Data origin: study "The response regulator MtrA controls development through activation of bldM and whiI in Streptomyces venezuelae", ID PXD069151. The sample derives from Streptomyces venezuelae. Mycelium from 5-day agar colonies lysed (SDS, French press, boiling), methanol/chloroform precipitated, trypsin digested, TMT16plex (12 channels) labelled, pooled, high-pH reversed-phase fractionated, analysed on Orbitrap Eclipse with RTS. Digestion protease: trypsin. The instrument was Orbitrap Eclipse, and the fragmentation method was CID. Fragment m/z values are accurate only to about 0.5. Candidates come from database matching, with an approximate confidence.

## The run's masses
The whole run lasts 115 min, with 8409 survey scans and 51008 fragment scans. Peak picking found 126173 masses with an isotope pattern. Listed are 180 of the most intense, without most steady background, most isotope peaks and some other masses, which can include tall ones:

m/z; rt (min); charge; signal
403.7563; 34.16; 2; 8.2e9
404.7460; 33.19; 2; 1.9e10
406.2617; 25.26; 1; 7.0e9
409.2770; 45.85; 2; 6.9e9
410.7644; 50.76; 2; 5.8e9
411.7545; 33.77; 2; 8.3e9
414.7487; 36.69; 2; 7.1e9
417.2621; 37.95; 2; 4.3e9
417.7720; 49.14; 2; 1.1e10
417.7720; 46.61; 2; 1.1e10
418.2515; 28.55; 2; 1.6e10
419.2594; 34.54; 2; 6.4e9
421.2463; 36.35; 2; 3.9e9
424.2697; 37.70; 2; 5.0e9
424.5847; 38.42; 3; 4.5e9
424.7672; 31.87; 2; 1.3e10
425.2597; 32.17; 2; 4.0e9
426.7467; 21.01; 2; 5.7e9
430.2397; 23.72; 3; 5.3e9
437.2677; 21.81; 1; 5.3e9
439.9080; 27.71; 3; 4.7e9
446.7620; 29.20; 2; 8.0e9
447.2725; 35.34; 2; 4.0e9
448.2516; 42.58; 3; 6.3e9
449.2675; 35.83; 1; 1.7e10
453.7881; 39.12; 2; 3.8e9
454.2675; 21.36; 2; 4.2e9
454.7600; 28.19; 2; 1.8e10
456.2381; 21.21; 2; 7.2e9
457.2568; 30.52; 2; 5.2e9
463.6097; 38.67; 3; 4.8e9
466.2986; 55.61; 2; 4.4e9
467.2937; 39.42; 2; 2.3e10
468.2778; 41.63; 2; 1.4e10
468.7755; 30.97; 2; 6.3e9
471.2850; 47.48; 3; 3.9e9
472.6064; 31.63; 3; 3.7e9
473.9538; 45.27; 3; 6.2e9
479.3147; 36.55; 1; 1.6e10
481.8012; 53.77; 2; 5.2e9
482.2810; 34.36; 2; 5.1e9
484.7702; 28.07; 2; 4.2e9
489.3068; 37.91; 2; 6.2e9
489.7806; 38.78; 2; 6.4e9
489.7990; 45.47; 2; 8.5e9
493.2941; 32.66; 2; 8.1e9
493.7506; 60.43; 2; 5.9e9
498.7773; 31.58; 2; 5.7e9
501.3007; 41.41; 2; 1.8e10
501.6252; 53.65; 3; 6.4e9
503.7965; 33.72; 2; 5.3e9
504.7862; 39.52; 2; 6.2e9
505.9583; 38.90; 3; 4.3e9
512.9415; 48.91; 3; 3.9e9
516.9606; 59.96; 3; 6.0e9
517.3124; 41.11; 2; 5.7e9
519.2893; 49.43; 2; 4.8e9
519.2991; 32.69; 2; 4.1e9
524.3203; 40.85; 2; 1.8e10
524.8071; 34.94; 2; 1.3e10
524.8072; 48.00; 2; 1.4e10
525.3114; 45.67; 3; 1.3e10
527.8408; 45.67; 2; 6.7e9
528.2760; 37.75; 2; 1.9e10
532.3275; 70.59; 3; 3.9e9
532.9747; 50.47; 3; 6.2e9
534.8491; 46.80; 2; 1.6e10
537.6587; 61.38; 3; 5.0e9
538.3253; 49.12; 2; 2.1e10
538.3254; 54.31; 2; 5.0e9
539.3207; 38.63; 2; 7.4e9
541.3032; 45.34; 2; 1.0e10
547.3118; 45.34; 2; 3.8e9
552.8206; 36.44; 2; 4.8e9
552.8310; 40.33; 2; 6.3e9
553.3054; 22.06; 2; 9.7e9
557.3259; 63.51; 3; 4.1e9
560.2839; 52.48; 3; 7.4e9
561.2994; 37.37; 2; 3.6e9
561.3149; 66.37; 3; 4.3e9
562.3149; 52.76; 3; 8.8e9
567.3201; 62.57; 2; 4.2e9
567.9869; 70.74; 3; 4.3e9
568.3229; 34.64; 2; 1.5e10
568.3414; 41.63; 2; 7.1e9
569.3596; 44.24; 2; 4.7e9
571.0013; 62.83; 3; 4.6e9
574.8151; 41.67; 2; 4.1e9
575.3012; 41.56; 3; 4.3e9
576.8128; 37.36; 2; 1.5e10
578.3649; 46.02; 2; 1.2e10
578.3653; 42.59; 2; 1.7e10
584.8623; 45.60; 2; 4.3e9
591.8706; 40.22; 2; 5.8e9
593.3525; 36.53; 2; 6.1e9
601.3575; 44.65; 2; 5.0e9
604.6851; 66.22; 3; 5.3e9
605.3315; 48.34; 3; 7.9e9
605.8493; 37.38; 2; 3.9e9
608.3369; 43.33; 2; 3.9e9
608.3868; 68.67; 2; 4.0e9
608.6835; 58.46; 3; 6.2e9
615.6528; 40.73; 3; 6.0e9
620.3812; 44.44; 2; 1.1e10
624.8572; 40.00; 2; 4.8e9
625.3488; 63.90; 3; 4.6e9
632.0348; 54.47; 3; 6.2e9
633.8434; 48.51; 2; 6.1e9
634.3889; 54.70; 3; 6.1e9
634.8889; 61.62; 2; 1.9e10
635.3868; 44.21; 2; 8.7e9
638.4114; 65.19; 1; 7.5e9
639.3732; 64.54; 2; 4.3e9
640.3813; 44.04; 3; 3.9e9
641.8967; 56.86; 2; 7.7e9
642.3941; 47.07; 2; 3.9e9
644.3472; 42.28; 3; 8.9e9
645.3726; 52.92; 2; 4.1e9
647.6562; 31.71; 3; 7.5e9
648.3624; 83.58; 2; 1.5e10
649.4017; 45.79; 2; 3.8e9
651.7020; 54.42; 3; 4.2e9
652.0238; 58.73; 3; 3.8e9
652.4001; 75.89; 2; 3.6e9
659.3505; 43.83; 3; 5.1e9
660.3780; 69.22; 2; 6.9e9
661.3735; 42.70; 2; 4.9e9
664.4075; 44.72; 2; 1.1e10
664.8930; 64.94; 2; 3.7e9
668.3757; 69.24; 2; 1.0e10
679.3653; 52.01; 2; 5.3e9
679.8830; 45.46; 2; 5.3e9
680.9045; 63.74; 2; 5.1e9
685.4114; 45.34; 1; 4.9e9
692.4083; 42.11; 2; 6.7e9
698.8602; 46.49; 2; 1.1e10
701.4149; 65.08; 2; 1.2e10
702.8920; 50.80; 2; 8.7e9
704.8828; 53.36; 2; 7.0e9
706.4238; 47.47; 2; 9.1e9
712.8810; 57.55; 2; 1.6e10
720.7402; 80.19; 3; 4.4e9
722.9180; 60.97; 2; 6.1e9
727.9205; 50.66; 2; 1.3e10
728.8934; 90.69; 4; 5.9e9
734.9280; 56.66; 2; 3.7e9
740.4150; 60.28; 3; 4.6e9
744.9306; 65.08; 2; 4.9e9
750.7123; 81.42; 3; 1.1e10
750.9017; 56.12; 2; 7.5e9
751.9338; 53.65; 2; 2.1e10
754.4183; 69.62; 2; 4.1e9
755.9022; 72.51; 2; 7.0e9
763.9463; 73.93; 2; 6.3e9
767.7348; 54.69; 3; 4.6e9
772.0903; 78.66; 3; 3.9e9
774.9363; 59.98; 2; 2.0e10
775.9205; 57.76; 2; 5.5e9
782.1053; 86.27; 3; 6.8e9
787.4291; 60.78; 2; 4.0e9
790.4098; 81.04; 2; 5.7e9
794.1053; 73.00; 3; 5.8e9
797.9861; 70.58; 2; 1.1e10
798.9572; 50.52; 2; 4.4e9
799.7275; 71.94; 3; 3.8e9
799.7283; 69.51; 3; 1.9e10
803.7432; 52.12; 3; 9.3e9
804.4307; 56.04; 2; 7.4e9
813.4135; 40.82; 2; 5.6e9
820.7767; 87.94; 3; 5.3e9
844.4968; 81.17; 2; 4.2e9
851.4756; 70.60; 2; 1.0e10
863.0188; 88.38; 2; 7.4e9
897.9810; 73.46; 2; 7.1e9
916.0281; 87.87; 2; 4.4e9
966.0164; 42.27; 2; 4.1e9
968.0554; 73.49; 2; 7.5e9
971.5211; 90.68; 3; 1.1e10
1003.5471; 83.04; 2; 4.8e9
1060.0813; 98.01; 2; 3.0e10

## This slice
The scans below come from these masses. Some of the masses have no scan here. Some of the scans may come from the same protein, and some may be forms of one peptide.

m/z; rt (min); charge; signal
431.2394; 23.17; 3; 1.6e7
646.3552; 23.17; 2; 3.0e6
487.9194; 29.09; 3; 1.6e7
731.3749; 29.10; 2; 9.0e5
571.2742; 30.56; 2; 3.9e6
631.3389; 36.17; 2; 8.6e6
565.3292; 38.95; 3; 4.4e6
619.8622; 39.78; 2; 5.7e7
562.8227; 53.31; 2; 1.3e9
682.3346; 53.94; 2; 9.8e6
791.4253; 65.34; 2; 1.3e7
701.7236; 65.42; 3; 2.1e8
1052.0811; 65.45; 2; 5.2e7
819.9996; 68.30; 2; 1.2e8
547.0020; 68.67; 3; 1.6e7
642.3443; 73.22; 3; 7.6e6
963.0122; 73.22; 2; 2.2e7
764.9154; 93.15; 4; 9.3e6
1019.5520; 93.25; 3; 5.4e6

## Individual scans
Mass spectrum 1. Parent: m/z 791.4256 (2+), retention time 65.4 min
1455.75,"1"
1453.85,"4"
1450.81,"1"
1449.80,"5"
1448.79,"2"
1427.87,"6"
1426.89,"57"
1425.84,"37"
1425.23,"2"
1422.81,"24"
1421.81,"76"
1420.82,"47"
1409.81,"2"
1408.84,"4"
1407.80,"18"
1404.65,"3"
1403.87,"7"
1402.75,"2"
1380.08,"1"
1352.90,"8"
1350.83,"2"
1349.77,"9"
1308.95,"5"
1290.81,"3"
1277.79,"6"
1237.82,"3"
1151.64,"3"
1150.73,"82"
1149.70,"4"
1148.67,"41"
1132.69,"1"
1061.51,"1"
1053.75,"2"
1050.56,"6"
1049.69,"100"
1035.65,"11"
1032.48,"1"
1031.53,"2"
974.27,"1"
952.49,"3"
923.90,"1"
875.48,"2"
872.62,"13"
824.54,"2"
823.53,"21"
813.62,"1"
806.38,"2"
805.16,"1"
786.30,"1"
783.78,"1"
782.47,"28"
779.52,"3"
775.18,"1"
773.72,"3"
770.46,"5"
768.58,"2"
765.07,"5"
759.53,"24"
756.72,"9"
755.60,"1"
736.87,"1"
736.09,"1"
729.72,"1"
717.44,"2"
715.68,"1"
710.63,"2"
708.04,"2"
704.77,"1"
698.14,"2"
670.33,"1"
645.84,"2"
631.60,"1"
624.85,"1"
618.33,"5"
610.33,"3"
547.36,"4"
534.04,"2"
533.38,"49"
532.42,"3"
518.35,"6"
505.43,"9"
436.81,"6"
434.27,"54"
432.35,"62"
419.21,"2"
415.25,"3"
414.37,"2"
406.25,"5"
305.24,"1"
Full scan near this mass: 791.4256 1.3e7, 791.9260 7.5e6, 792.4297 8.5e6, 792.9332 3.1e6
Hits:
  (+304.21)-EVPELYDSAVR (secure, 99%)
From: biotin carboxylase (DEJ50_20395, A0A5P2D9K8)
Fragment assignments:
415.25: y4-NH3+
432.35: y4+
434.27: b1+
505.43: a2+
533.38: b2+
547.36: y5+
759.53: b4+
782.47: prec-H2O++
823.53: y7+
824.54: y7+ iso1
872.62: b5+
952.49: y8+
1035.65: b6+
1049.69: y9+
1050.56: y9+ iso1
1148.67: y10+
1149.70: y10+ iso1
1150.73: b7+
1151.64: b7+ iso1
1237.82: b8+
1290.81: b9-H2O+
1407.80: b10+
1408.84: b10+ iso1

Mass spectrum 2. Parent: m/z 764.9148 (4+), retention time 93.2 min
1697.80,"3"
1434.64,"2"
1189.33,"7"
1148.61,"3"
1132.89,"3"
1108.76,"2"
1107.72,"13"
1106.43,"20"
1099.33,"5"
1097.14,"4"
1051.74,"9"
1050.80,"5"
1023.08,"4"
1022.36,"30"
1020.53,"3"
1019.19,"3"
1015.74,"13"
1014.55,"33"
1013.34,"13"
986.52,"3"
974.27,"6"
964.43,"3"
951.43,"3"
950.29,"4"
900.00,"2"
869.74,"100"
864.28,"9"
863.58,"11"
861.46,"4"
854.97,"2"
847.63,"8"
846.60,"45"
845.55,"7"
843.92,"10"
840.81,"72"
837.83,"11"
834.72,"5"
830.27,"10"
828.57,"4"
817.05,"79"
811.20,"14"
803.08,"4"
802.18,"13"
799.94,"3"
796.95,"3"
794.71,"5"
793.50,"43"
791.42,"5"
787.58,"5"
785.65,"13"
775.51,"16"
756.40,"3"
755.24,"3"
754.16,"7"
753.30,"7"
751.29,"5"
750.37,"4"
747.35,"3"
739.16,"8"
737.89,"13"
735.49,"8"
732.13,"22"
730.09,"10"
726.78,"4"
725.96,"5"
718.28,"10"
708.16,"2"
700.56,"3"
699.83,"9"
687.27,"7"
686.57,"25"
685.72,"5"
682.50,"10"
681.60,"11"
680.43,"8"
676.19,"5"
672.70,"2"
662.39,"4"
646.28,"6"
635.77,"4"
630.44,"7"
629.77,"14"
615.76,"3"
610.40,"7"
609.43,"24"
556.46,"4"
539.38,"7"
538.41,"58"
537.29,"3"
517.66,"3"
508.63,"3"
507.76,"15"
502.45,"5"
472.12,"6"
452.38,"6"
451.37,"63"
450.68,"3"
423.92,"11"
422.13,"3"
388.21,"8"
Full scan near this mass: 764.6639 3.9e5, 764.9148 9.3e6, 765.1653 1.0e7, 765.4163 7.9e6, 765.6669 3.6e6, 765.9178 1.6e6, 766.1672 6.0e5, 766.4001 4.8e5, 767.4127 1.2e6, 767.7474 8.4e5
Hits:
  (+304.21)-LVEEAPAPFLSEAQNAELYAASK(+304.21) (secure, 99%)
From: biotin carboxylase (DEJ50_20395, A0A5P2D9K8)
Fragment assignments:
423.92: b5++
451.37: y1+
452.38: y1+ iso1
538.41: y2+
539.38: y2+ iso1
609.43: y3+
610.40: y3+ iso1
680.43: y4+
686.57: b10++
730.09: b11++
735.49: y11++
775.51: b4+
785.65: b12-H2O++
799.94: y12++
828.57: b5-H2O+
830.27: b13++
843.92: y13++
846.60: b5+
847.63: b5+ iso1
900.00: y14++
1014.55: b7+
1015.74: b7+ iso1
1022.36: y16++
1106.43: y18++
1107.72: b18++
1189.33: b19++

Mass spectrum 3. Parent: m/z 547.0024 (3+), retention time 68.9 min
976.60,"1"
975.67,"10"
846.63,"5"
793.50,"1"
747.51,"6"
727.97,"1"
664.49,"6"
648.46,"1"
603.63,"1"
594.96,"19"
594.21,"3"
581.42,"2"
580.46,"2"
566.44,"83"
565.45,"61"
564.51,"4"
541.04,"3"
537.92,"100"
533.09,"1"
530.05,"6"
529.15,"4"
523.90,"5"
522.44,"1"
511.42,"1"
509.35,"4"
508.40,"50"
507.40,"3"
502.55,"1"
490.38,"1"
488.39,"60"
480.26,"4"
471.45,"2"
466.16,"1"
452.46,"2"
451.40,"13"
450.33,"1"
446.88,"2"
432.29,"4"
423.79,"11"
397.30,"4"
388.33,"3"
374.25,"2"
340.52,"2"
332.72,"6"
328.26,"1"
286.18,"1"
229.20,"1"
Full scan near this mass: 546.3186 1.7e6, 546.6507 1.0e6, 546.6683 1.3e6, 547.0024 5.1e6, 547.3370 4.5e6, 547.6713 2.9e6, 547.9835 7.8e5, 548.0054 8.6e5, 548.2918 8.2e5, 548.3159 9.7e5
Hits:
  (+304.21)-ETIVVEVGGK(+304.21) (favoured, 65%)
  (+304.21)-ETLVVEVGGK(+304.21) (outside chance, 35%)
From: a variant or close relative of biotin carboxylase (DEJ50_20395, A0A5P2D9K8)
Fragment assignments, taking the likeliest candidate:
332.72: y4++
388.33: y5-H2O++
397.30: y5++
423.79: b5++
446.88: y6++
451.40: y1+
452.46: y1+ iso1
488.39: b6++
507.40: a2+
508.40: y2+
509.35: y2+ iso1
537.92: b7++
541.04: prec-H2O+++
565.45: y3+
566.44: b8++
664.49: y4+
747.51: b4+
793.50: y5+
846.63: b5+
975.67: b6+
976.60: b6+ iso1

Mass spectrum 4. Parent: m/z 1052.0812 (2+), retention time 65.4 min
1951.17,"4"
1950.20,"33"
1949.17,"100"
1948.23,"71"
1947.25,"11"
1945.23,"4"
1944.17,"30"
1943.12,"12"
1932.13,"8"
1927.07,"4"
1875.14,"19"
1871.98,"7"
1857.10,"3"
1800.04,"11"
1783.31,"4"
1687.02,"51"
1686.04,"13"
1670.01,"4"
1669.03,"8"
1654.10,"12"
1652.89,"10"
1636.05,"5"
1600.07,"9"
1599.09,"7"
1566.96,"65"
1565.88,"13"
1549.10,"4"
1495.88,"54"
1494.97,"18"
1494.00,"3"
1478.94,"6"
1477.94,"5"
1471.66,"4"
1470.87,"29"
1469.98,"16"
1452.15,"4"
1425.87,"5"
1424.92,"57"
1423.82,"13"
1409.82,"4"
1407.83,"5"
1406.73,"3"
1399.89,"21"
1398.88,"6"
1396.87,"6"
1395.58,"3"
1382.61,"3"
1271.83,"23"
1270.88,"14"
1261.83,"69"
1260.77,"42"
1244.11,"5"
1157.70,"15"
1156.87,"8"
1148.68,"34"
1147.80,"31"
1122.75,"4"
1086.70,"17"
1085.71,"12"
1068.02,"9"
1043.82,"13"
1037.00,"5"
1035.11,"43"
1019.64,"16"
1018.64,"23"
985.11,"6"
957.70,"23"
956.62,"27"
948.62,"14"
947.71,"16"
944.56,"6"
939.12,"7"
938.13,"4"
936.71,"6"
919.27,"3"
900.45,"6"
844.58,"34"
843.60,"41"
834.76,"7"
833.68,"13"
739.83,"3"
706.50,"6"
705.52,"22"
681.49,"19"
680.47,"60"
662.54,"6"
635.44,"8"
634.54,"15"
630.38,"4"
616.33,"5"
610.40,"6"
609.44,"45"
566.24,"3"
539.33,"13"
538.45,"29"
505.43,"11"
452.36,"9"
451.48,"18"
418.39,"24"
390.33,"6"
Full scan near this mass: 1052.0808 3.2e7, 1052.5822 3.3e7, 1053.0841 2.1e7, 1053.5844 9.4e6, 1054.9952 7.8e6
Relative to scan 2, the neutral mass is about 953.48 Da lighter. The peaks in common include that scan's y1+, y2+, y3+ and y4+.
Hits:
  (+304.21)-LSEAQNAELYAASK(+304.21) (secure, 99%)
From: biotin carboxylase (DEJ50_20395, A0A5P2D9K8)
Fragment assignments:
390.33: a1+
418.39: b1+
451.48: y1+
505.43: b2+
538.45: y2+
539.33: y2+ iso1
609.44: y3+
610.40: y3+ iso1
616.33: b3-H2O+
634.54: b3+
635.44: b3+ iso1
662.54: y4-H2O+
680.47: y4+
681.49: y4+ iso1
705.52: b4+
706.50: b4+ iso1
833.68: b5+
834.76: b5+ iso1
843.60: y5+
947.71: b6+
956.62: y6+
1018.64: b7+
1019.64: b7+ iso1
1085.71: y7+
1147.80: b8+
1156.87: y8+
1260.77: b9+
1270.88: y9+
1398.88: y10+
1406.73: b10-NH3+
1423.82: b10+
1469.98: y11+
1477.94: b11-NH3+
1478.94: b11-NH3+ iso1
1494.97: b11+
1565.88: b12+
1636.05: b13-NH3+
1652.89: b13+
1669.03: y13-NH3+
1670.01: y13-NH3+ iso1
1686.04: y13+

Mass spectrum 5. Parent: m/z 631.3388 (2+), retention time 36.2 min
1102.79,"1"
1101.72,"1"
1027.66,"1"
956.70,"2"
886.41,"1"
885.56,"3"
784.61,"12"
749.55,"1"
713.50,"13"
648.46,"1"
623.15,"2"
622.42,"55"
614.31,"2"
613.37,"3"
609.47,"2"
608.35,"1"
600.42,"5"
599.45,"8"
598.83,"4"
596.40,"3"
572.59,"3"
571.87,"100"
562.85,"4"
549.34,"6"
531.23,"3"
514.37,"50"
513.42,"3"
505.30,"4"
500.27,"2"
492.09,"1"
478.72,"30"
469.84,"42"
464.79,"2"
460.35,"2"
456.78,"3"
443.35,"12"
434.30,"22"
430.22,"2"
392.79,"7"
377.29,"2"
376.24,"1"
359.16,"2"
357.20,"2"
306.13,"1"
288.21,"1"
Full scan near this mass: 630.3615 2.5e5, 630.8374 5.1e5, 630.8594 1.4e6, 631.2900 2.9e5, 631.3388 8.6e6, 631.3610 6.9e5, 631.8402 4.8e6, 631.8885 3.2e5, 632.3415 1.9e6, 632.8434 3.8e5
Hits:
  (+304.21)-AHTVATAADT (secure, 99%)
From: Uncharacterized protein (DEJ46_11145, A0A5P2ART6)
Fragment assignments:
392.79: b5++
434.30: b6-H2O++
443.35: b6++
460.35: y5-H2O+
469.84: b7-H2O++
478.72: b7++
513.42: b2+
514.37: b8++
531.23: y6-H2O+
549.34: y6+
571.87: b9++
596.40: b3-H2O+
622.42: prec-H2O++
713.50: b4+
784.61: b5+
885.56: b6+
1027.66: b8+

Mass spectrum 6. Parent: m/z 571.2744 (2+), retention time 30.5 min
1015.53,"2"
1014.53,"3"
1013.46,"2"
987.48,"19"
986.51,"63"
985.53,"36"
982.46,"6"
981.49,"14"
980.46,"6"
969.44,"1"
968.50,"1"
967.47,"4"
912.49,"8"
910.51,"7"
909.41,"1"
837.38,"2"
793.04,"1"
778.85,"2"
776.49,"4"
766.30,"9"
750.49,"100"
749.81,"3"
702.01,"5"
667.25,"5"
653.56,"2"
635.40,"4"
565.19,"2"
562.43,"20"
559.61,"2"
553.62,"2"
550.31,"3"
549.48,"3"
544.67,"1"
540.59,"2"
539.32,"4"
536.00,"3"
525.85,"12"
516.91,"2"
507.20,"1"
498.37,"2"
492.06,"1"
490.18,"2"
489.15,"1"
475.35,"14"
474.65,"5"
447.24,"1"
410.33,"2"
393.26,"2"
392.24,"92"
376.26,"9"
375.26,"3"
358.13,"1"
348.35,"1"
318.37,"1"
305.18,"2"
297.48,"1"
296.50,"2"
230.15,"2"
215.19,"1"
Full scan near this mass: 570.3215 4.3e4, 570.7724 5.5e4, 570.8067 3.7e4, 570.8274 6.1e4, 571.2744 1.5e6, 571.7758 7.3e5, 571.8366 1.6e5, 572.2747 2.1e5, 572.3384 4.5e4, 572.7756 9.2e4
Hits:
  (+304.21)-AVC(+57.02)DC(+57.02)GR (secure, 99%)
From: Uncharacterized protein (DEJ46_11145, A0A5P2ART6)
Fragment assignments:
376.26: b1+
392.24: y3+
393.26: y3+ iso1
475.35: b2+
562.43: prec-H2O++
635.40: b3+
667.25: y5+
750.49: b4+
766.30: y6+
910.51: b5+
967.47: b6+
968.50: b6+ iso1

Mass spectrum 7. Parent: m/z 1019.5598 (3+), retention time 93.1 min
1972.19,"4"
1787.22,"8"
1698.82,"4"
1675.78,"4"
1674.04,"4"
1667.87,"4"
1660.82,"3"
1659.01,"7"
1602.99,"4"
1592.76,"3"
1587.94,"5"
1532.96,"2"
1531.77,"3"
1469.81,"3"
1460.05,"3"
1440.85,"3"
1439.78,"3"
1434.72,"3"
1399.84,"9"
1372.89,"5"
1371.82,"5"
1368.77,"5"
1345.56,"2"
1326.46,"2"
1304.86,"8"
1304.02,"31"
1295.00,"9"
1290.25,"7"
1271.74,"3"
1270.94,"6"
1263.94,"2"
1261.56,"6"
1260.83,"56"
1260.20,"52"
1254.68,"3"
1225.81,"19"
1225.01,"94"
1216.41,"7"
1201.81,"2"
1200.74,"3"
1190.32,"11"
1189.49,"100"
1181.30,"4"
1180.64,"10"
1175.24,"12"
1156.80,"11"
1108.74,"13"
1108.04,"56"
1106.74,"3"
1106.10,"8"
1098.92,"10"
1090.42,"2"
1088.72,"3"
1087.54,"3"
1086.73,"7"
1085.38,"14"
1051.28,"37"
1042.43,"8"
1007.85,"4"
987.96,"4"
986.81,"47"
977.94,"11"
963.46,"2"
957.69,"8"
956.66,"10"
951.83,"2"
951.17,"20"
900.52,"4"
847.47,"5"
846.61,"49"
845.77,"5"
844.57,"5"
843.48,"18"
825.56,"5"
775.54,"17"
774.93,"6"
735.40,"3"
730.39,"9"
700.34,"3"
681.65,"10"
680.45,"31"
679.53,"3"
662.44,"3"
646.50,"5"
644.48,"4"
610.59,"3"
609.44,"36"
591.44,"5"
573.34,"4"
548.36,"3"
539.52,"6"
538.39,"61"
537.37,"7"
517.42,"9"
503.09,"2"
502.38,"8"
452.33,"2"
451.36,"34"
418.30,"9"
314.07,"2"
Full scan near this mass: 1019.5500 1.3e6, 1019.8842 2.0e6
Same neutral mass as scan 2, in a different charge state and at about the same time. Shared peaks include that scan's b18++, b19++, y1+, y2+, y3+, y4+, y11++ and y18++.
Hits:
  (+304.21)-LVEEAPAPFLSEAQNAELYAASK(+304.21) (probable, 90%)
From: biotin carboxylase (DEJ50_20395, A0A5P2D9K8)
Fragment assignments:
418.30: b1+
451.36: y1+
452.33: y1+ iso1
517.42: b2+
538.39: y2+
539.52: y2+ iso1
591.44: y3-H2O+
609.44: y3+
610.59: y3+ iso1
646.50: b3+
662.44: y4-H2O+
680.45: y4+
681.65: y4+ iso1
730.39: b11++
735.40: y11++
775.54: b4+
825.56: y5-H2O+
843.48: y5+ or y13++
846.61: b5+
847.47: b5+ iso1
951.17: b15++
956.66: y6+
986.81: b16++
1051.28: b17++
1106.10: y18++
1108.04: b18++
1156.80: y8+
1189.49: b19++
1225.01: b20++
1260.20: b21++
1295.00: b22-H2O++
1304.02: b22++
1371.82: b10+
1372.89: b10+ iso1
1440.85: b11-H2O+
1469.81: y11+
1587.94: b12+
1659.01: b13+
1667.87: y13-H2O+
1972.19: b16+

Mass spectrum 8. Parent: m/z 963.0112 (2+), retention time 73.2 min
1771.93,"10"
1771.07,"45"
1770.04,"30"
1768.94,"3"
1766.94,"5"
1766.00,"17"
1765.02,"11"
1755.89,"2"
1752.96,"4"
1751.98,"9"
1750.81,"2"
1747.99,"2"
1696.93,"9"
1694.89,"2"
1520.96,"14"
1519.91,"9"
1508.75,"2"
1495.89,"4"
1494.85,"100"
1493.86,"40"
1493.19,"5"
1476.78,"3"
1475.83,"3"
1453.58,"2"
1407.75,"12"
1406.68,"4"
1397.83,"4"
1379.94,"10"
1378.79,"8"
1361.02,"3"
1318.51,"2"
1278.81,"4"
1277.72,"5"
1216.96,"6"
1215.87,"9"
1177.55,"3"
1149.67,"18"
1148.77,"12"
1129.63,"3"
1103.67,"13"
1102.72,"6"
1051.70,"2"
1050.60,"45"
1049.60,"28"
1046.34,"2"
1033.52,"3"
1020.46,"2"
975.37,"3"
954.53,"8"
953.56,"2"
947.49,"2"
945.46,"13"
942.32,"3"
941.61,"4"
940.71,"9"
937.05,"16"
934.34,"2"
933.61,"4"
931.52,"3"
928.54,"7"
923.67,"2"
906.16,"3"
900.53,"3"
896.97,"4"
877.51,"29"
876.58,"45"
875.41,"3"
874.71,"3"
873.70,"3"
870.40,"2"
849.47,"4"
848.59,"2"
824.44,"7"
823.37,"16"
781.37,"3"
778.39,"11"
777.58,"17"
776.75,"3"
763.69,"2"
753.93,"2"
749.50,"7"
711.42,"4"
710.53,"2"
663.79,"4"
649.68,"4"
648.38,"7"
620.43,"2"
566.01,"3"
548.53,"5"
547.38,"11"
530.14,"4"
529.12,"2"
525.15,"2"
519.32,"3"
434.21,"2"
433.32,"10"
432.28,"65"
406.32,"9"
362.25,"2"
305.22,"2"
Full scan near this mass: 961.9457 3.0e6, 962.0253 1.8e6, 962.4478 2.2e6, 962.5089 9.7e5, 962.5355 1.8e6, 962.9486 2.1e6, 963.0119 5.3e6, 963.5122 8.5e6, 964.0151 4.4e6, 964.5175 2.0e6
Compared with scan 1, this peptide measures about 343.17 Da heavier. Recurring here: scan 1's y4+, y5+, y7+, y9+ and y10+. Shifted by that mass: scan 1's b1+ to 777.58 (b4+ here), b2+ to 876.58 (b5+ here), b4+ to 1102.72 (b7+ here), b5+ to 1215.87 (b8+ here), b6+ to 1378.79 (b9+ here).
Hits:
  (+304.21)-TLEEVPELYDSAVR (secure, 99%)
From: biotin carboxylase (DEJ50_20395, A0A5P2D9K8)
Fragment assignments:
406.32: b1+
432.28: y4+
433.32: y4+ iso1
519.32: b2+
547.38: y5+
548.53: y5+ iso1
620.43: a3+
648.38: b3+
710.53: y6+
749.50: a4+
777.58: b4+
778.39: b4+ iso1
823.37: y7+
824.44: y7+ iso1
848.59: a5+
876.58: b5+
877.51: b5+ iso1
1049.60: y9+
1102.72: b7+
1148.77: y10+
1215.87: b8+
1216.96: b8+ iso1
1277.72: y11+
1278.81: y11+ iso1
1378.79: b9+
1406.68: y12+
1475.83: b10-H2O+
1493.86: b10+
1519.91: y13+

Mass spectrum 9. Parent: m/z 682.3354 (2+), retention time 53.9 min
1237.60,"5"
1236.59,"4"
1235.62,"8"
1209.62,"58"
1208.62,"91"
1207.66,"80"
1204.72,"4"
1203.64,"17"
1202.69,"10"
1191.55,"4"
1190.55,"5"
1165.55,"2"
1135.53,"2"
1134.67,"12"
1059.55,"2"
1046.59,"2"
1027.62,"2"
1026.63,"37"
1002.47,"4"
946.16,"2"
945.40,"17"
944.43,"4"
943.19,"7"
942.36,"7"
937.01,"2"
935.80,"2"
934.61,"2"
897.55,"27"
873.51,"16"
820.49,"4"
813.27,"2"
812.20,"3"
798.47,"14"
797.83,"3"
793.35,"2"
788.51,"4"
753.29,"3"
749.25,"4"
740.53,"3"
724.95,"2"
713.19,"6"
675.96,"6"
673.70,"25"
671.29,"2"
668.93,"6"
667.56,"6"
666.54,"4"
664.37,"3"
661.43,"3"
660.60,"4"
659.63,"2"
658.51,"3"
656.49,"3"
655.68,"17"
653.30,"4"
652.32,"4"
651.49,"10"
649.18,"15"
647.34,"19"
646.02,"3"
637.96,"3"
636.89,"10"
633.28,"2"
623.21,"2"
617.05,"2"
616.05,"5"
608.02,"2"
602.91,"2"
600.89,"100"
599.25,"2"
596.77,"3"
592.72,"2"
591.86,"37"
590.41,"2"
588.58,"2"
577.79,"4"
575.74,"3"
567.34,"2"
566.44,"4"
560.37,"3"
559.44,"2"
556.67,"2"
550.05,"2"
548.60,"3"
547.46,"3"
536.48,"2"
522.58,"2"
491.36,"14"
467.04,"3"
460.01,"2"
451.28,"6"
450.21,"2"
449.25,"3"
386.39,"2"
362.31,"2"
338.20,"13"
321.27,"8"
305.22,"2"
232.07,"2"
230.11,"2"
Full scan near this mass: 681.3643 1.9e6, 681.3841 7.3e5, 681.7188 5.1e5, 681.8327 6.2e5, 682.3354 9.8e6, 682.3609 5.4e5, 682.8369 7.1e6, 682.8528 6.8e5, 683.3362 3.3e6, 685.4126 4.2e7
Hits:
  (+304.21)-GEC(+57.02)FVERY (secure, 99%)
From: biotin carboxylase (DEJ50_20395, A0A5P2D9K8)
Fragment assignments:
321.27: y2-NH3+
338.20: y2+
362.31: b1+
491.36: b2+
566.44: y4+
591.86: b7++
651.49: b3+
652.32: b3+ iso1
673.70: prec-H2O++
798.47: b4+
873.51: y6+
897.55: b5+
1002.47: y7+
1026.63: b6+
1027.62: b6+ iso1
1165.55: b7-NH3+

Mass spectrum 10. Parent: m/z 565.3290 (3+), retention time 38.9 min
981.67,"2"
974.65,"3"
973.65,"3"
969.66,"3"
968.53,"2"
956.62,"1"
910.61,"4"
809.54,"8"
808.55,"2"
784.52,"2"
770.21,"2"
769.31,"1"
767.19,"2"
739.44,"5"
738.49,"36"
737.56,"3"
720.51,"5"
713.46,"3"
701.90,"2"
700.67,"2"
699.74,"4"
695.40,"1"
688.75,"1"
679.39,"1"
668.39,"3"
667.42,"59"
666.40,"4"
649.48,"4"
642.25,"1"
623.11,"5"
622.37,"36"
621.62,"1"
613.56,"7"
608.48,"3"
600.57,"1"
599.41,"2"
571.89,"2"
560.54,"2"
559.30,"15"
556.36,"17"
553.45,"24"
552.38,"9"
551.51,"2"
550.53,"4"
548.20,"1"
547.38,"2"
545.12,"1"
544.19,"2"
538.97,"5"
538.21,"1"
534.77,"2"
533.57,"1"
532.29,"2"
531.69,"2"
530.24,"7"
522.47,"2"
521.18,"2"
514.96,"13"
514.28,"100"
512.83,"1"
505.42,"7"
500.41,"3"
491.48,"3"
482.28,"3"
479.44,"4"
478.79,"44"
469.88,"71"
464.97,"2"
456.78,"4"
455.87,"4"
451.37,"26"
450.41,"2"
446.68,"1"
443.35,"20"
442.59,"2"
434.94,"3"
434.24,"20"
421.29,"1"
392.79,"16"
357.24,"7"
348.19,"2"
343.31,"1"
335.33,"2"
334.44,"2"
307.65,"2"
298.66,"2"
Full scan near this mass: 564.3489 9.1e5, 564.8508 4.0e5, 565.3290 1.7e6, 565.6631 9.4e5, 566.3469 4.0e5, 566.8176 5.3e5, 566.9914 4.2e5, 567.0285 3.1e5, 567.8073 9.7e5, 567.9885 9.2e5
Relative to scan 5, this peptide measures about 432.30 Da heavier. Recurring here: scan 5's b4+, b5++, b6++, b7++, b8++ and b9++. Shifted by that mass: that scan's y6+ to 981.67 (y7+ here).
Hits:
  (+304.21)-AHTVATAADTK(+304.21) (secure, 99%)
From: Uncharacterized protein (DEJ46_11145, A0A5P2ART6)
Fragment assignments:
357.24: b4++
392.79: b5++
443.35: b6++
451.37: y1+
455.87: y6++
469.88: b7-H2O++
478.79: b7++
491.48: y7++
514.28: b8++
552.38: y2+
559.30: prec-H2O+++
571.89: b9++
622.37: b10++
649.48: y3-H2O+
667.42: y3+
668.39: y3+ iso1
713.46: b4+
720.51: y4-H2O+
738.49: y4+
739.44: y4+ iso1
809.54: y5+
910.61: y6+
981.67: y7+

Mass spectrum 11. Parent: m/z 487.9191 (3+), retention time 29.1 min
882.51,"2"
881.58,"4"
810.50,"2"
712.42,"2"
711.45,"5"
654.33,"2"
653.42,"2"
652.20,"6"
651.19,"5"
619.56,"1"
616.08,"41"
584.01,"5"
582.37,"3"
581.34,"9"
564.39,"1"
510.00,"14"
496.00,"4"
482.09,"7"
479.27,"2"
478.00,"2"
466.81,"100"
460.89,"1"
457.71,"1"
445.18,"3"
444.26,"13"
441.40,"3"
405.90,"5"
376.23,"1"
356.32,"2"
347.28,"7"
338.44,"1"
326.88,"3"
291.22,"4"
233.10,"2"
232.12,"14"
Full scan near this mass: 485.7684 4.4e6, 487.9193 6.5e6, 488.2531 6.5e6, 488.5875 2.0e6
Hits:
  (+304.21)-GTTM(+15.99)VAHPDGR (secure, 99%)
From: MBL fold metallo-hydrolase (DEJ46_21495, A0A5P2AYX7)
Fragment assignments:
232.12: y2+
291.22: y5++
326.88: y6++
347.28: y3+
405.90: b5++
444.26: y4+
445.18: y4+ iso1
482.09: prec-H2O+++
510.00: b7++
581.34: y5+
582.37: y5+ iso1
616.08: b9++
652.20: y6+
711.45: b4+
712.42: b4+ iso1
810.50: b5+
881.58: b6+
882.51: b6+ iso1

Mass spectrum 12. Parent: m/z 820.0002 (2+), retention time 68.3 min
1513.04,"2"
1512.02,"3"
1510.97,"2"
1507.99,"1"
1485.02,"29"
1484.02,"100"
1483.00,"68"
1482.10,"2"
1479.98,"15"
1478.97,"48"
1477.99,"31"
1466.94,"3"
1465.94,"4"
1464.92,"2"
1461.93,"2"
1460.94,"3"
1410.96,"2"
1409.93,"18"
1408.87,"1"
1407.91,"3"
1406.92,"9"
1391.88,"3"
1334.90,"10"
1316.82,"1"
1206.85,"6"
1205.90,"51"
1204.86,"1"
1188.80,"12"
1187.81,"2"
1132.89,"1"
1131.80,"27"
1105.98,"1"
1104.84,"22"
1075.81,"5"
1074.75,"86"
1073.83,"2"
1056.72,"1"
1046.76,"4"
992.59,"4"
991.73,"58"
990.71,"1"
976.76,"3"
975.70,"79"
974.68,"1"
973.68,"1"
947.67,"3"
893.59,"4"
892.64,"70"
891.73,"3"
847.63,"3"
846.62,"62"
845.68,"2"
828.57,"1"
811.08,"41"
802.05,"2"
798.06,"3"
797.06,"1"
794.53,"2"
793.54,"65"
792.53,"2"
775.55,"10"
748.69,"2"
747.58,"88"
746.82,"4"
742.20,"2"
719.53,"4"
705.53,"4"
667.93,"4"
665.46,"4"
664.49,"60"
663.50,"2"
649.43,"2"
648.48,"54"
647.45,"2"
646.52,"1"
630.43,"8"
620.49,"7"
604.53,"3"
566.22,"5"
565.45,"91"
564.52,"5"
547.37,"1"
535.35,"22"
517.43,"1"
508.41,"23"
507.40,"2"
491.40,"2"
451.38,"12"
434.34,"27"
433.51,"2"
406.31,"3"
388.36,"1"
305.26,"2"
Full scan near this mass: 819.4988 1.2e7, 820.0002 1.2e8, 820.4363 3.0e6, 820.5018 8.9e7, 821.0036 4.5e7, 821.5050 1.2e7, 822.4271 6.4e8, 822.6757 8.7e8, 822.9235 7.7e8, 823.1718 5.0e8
Hits:
  (+304.21)-ETIVVEVGGK(+304.21) (favoured, 65%)
  (+304.21)-ETLVVEVGGK(+304.21) (outside chance, 35%)
From: a variant or close relative of biotin carboxylase (DEJ50_20395, A0A5P2D9K8)
Fragment assignments, taking the likeliest candidate:
406.31: a1+
434.34: b1+
451.38: y1+
508.41: y2+
535.35: b2+
565.45: y3+
620.49: a3+
630.43: b3-H2O+
647.45: y4-NH3+
648.48: b3+
649.43: b3+ iso1
664.49: y4+
665.46: y4+ iso1
719.53: a4+
747.58: b4+
748.69: b4+ iso1
775.55: y5-H2O+
793.54: y5+
794.53: y5+ iso1
811.08: prec-H2O++
846.62: b5+
847.63: b5+ iso1
892.64: y6+
893.59: y6+ iso1
947.67: a6+
975.70: b6+
976.76: b6+ iso1
991.73: y7+
992.59: y7+ iso1
1046.76: a7+
1074.75: b7+
1075.81: b7+ iso1
1104.84: y8+
1105.98: y8+ iso1
1131.80: b8+
1132.89: b8+ iso1
1188.80: b9+
1205.90: y9+
1206.85: y9+ iso1

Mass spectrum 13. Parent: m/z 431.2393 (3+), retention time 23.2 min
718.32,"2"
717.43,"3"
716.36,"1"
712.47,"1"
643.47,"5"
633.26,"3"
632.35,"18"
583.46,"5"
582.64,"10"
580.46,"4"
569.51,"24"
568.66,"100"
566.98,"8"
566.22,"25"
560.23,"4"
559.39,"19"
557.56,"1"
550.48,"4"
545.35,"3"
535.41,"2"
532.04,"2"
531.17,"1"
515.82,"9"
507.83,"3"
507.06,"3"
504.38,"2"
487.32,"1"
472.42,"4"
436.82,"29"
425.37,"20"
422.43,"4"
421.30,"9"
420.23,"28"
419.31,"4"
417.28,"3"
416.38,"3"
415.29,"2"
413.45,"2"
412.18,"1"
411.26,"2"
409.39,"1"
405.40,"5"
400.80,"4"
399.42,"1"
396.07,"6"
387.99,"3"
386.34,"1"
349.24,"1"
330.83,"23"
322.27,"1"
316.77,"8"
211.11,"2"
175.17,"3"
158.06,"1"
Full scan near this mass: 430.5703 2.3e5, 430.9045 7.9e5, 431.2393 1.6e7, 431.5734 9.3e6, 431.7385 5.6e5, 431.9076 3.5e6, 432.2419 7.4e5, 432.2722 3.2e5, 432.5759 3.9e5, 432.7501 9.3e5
Hits:
  (+304.21)-QARPDASSR (probable, 95%)
From: Squalene synthase HpnC (hpnC, A0A5P2ALV3)
Fragment assignments:
316.77: y6++
330.83: b3++
420.23: y4+
421.30: y4+ iso1
425.37: prec-H2O+++
436.82: b5++
472.42: b6++
504.38: b2+
515.82: b7++
535.41: y5+
559.39: b8++
632.35: y6+
633.26: y6+ iso1
643.47: b3-NH3+

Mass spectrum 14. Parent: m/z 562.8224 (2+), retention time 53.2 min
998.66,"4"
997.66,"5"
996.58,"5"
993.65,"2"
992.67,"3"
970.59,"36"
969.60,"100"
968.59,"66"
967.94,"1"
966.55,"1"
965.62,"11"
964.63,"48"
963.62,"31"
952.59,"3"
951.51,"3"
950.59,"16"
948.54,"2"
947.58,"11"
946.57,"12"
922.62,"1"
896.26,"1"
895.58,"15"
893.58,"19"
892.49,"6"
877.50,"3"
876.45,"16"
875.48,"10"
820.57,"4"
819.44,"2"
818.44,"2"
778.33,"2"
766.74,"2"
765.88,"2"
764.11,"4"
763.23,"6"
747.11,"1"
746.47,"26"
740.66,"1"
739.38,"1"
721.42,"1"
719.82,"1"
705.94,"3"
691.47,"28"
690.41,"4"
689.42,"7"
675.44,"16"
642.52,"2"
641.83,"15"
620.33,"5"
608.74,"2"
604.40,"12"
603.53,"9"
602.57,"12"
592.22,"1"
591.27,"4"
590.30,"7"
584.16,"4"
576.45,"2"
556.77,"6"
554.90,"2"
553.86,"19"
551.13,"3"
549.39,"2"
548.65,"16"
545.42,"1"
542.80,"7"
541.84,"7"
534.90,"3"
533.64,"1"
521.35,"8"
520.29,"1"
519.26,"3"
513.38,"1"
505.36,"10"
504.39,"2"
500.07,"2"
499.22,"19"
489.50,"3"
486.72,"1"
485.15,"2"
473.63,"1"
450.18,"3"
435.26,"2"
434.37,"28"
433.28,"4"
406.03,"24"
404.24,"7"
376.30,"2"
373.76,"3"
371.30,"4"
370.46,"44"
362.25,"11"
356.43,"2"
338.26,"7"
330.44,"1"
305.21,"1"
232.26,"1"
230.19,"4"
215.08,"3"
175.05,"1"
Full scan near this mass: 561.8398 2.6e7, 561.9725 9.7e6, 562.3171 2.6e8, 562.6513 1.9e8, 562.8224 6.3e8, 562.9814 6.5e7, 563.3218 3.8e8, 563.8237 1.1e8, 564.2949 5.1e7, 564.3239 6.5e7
Hits:
  (+304.21)-EAVAAFGR (secure, 99%)
From: biotin carboxylase (DEJ50_20395, A0A5P2D9K8)
Fragment assignments:
215.08: y2-NH3+
362.25: y3-NH3+
433.28: y4-NH3+
434.37: b1+
435.26: b1+ iso1
504.39: y5-NH3+
505.36: b2+
521.35: y5+
553.86: prec-H2O++
604.40: b3+
620.33: y6+
675.44: b4+
691.47: y7+
746.47: b5+
875.48: b6-H2O+
893.58: b6+
950.59: b7+
951.51: b7+ iso1

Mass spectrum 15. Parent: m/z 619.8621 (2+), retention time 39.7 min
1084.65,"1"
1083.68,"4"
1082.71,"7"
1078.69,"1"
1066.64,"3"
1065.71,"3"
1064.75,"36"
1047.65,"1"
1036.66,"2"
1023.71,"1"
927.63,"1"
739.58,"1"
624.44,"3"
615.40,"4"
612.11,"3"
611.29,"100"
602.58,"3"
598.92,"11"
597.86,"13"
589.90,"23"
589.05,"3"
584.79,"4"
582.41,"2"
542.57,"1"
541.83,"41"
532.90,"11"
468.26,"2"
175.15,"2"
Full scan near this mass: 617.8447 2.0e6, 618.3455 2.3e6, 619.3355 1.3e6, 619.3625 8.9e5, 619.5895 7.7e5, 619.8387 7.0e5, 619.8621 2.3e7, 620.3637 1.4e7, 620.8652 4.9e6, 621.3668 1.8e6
Hits: unidentified

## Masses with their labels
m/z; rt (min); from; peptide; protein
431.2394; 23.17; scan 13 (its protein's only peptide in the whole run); (+304.21)-QARPDASSR; hpnC (rests on one peptide)
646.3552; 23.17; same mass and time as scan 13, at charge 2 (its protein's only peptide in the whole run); (+304.21)-QARPDASSR; hpnC (rests on one peptide)
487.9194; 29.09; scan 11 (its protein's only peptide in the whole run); (+304.21)-GTTM(+15.99)VAHPDGR; MBL fold metallo-hydrolase (A0A5P2AYX7) (rests on one peptide)
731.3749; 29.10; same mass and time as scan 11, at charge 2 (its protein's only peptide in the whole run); (+304.21)-GTTM(+15.99)VAHPDGR; MBL fold metallo-hydrolase (A0A5P2AYX7) (rests on one peptide)
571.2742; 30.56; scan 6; (+304.21)-AVC(+57.02)DC(+57.02)GR; Uncharacterized protein (A0A5P2ART6)
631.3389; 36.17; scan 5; (+304.21)-AHTVATAADT; Uncharacterized protein (A0A5P2ART6)
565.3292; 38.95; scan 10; (+304.21)-AHTVATAADTK(+304.21); Uncharacterized protein (A0A5P2ART6)
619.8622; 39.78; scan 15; not assigned; -
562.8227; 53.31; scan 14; (+304.21)-EAVAAFGR; biotin carboxylase (A0A5P2D9K8)
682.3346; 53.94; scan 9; (+304.21)-GEC(+57.02)FVERY; biotin carboxylase (A0A5P2D9K8)
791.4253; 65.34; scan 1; (+304.21)-EVPELYDSAVR; biotin carboxylase (A0A5P2D9K8)
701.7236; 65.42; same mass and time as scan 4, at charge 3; (+304.21)-LSEAQNAELYAASK(+304.21); biotin carboxylase (A0A5P2D9K8)
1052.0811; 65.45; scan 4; (+304.21)-LSEAQNAELYAASK(+304.21); biotin carboxylase (A0A5P2D9K8)
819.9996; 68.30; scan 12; (+304.21)-ETIVVEVGGK(+304.21) (I or L uncertain); a variant or close relative of biotin carboxylase (A0A5P2D9K8)
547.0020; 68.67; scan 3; (+304.21)-ETIVVEVGGK(+304.21) (I or L uncertain); a variant or close relative of biotin carboxylase (A0A5P2D9K8)
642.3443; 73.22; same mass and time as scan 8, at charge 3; (+304.21)-TLEEVPELYDSAVR; biotin carboxylase (A0A5P2D9K8)
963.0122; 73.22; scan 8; (+304.21)-TLEEVPELYDSAVR; biotin carboxylase (A0A5P2D9K8)
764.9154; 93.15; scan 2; (+304.21)-LVEEAPAPFLSEAQNAELYAASK(+304.21); biotin carboxylase (A0A5P2D9K8)
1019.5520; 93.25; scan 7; (+304.21)-LVEEAPAPFLSEAQNAELYAASK(+304.21); biotin carboxylase (A0A5P2D9K8)

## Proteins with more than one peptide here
- Scans 1, 2, 3, 4, 7, 8, 9, 12 and 14: 7 peptides of biotin carboxylase (DEJ50_20395, A0A5P2D9K8) or of its close relatives.
- Scans 5, 6 and 10: 3 peptides of Uncharacterized protein (DEJ46_11145, A0A5P2ART6). These scans cover residues 127-137 and 158-164 of its 197 residues.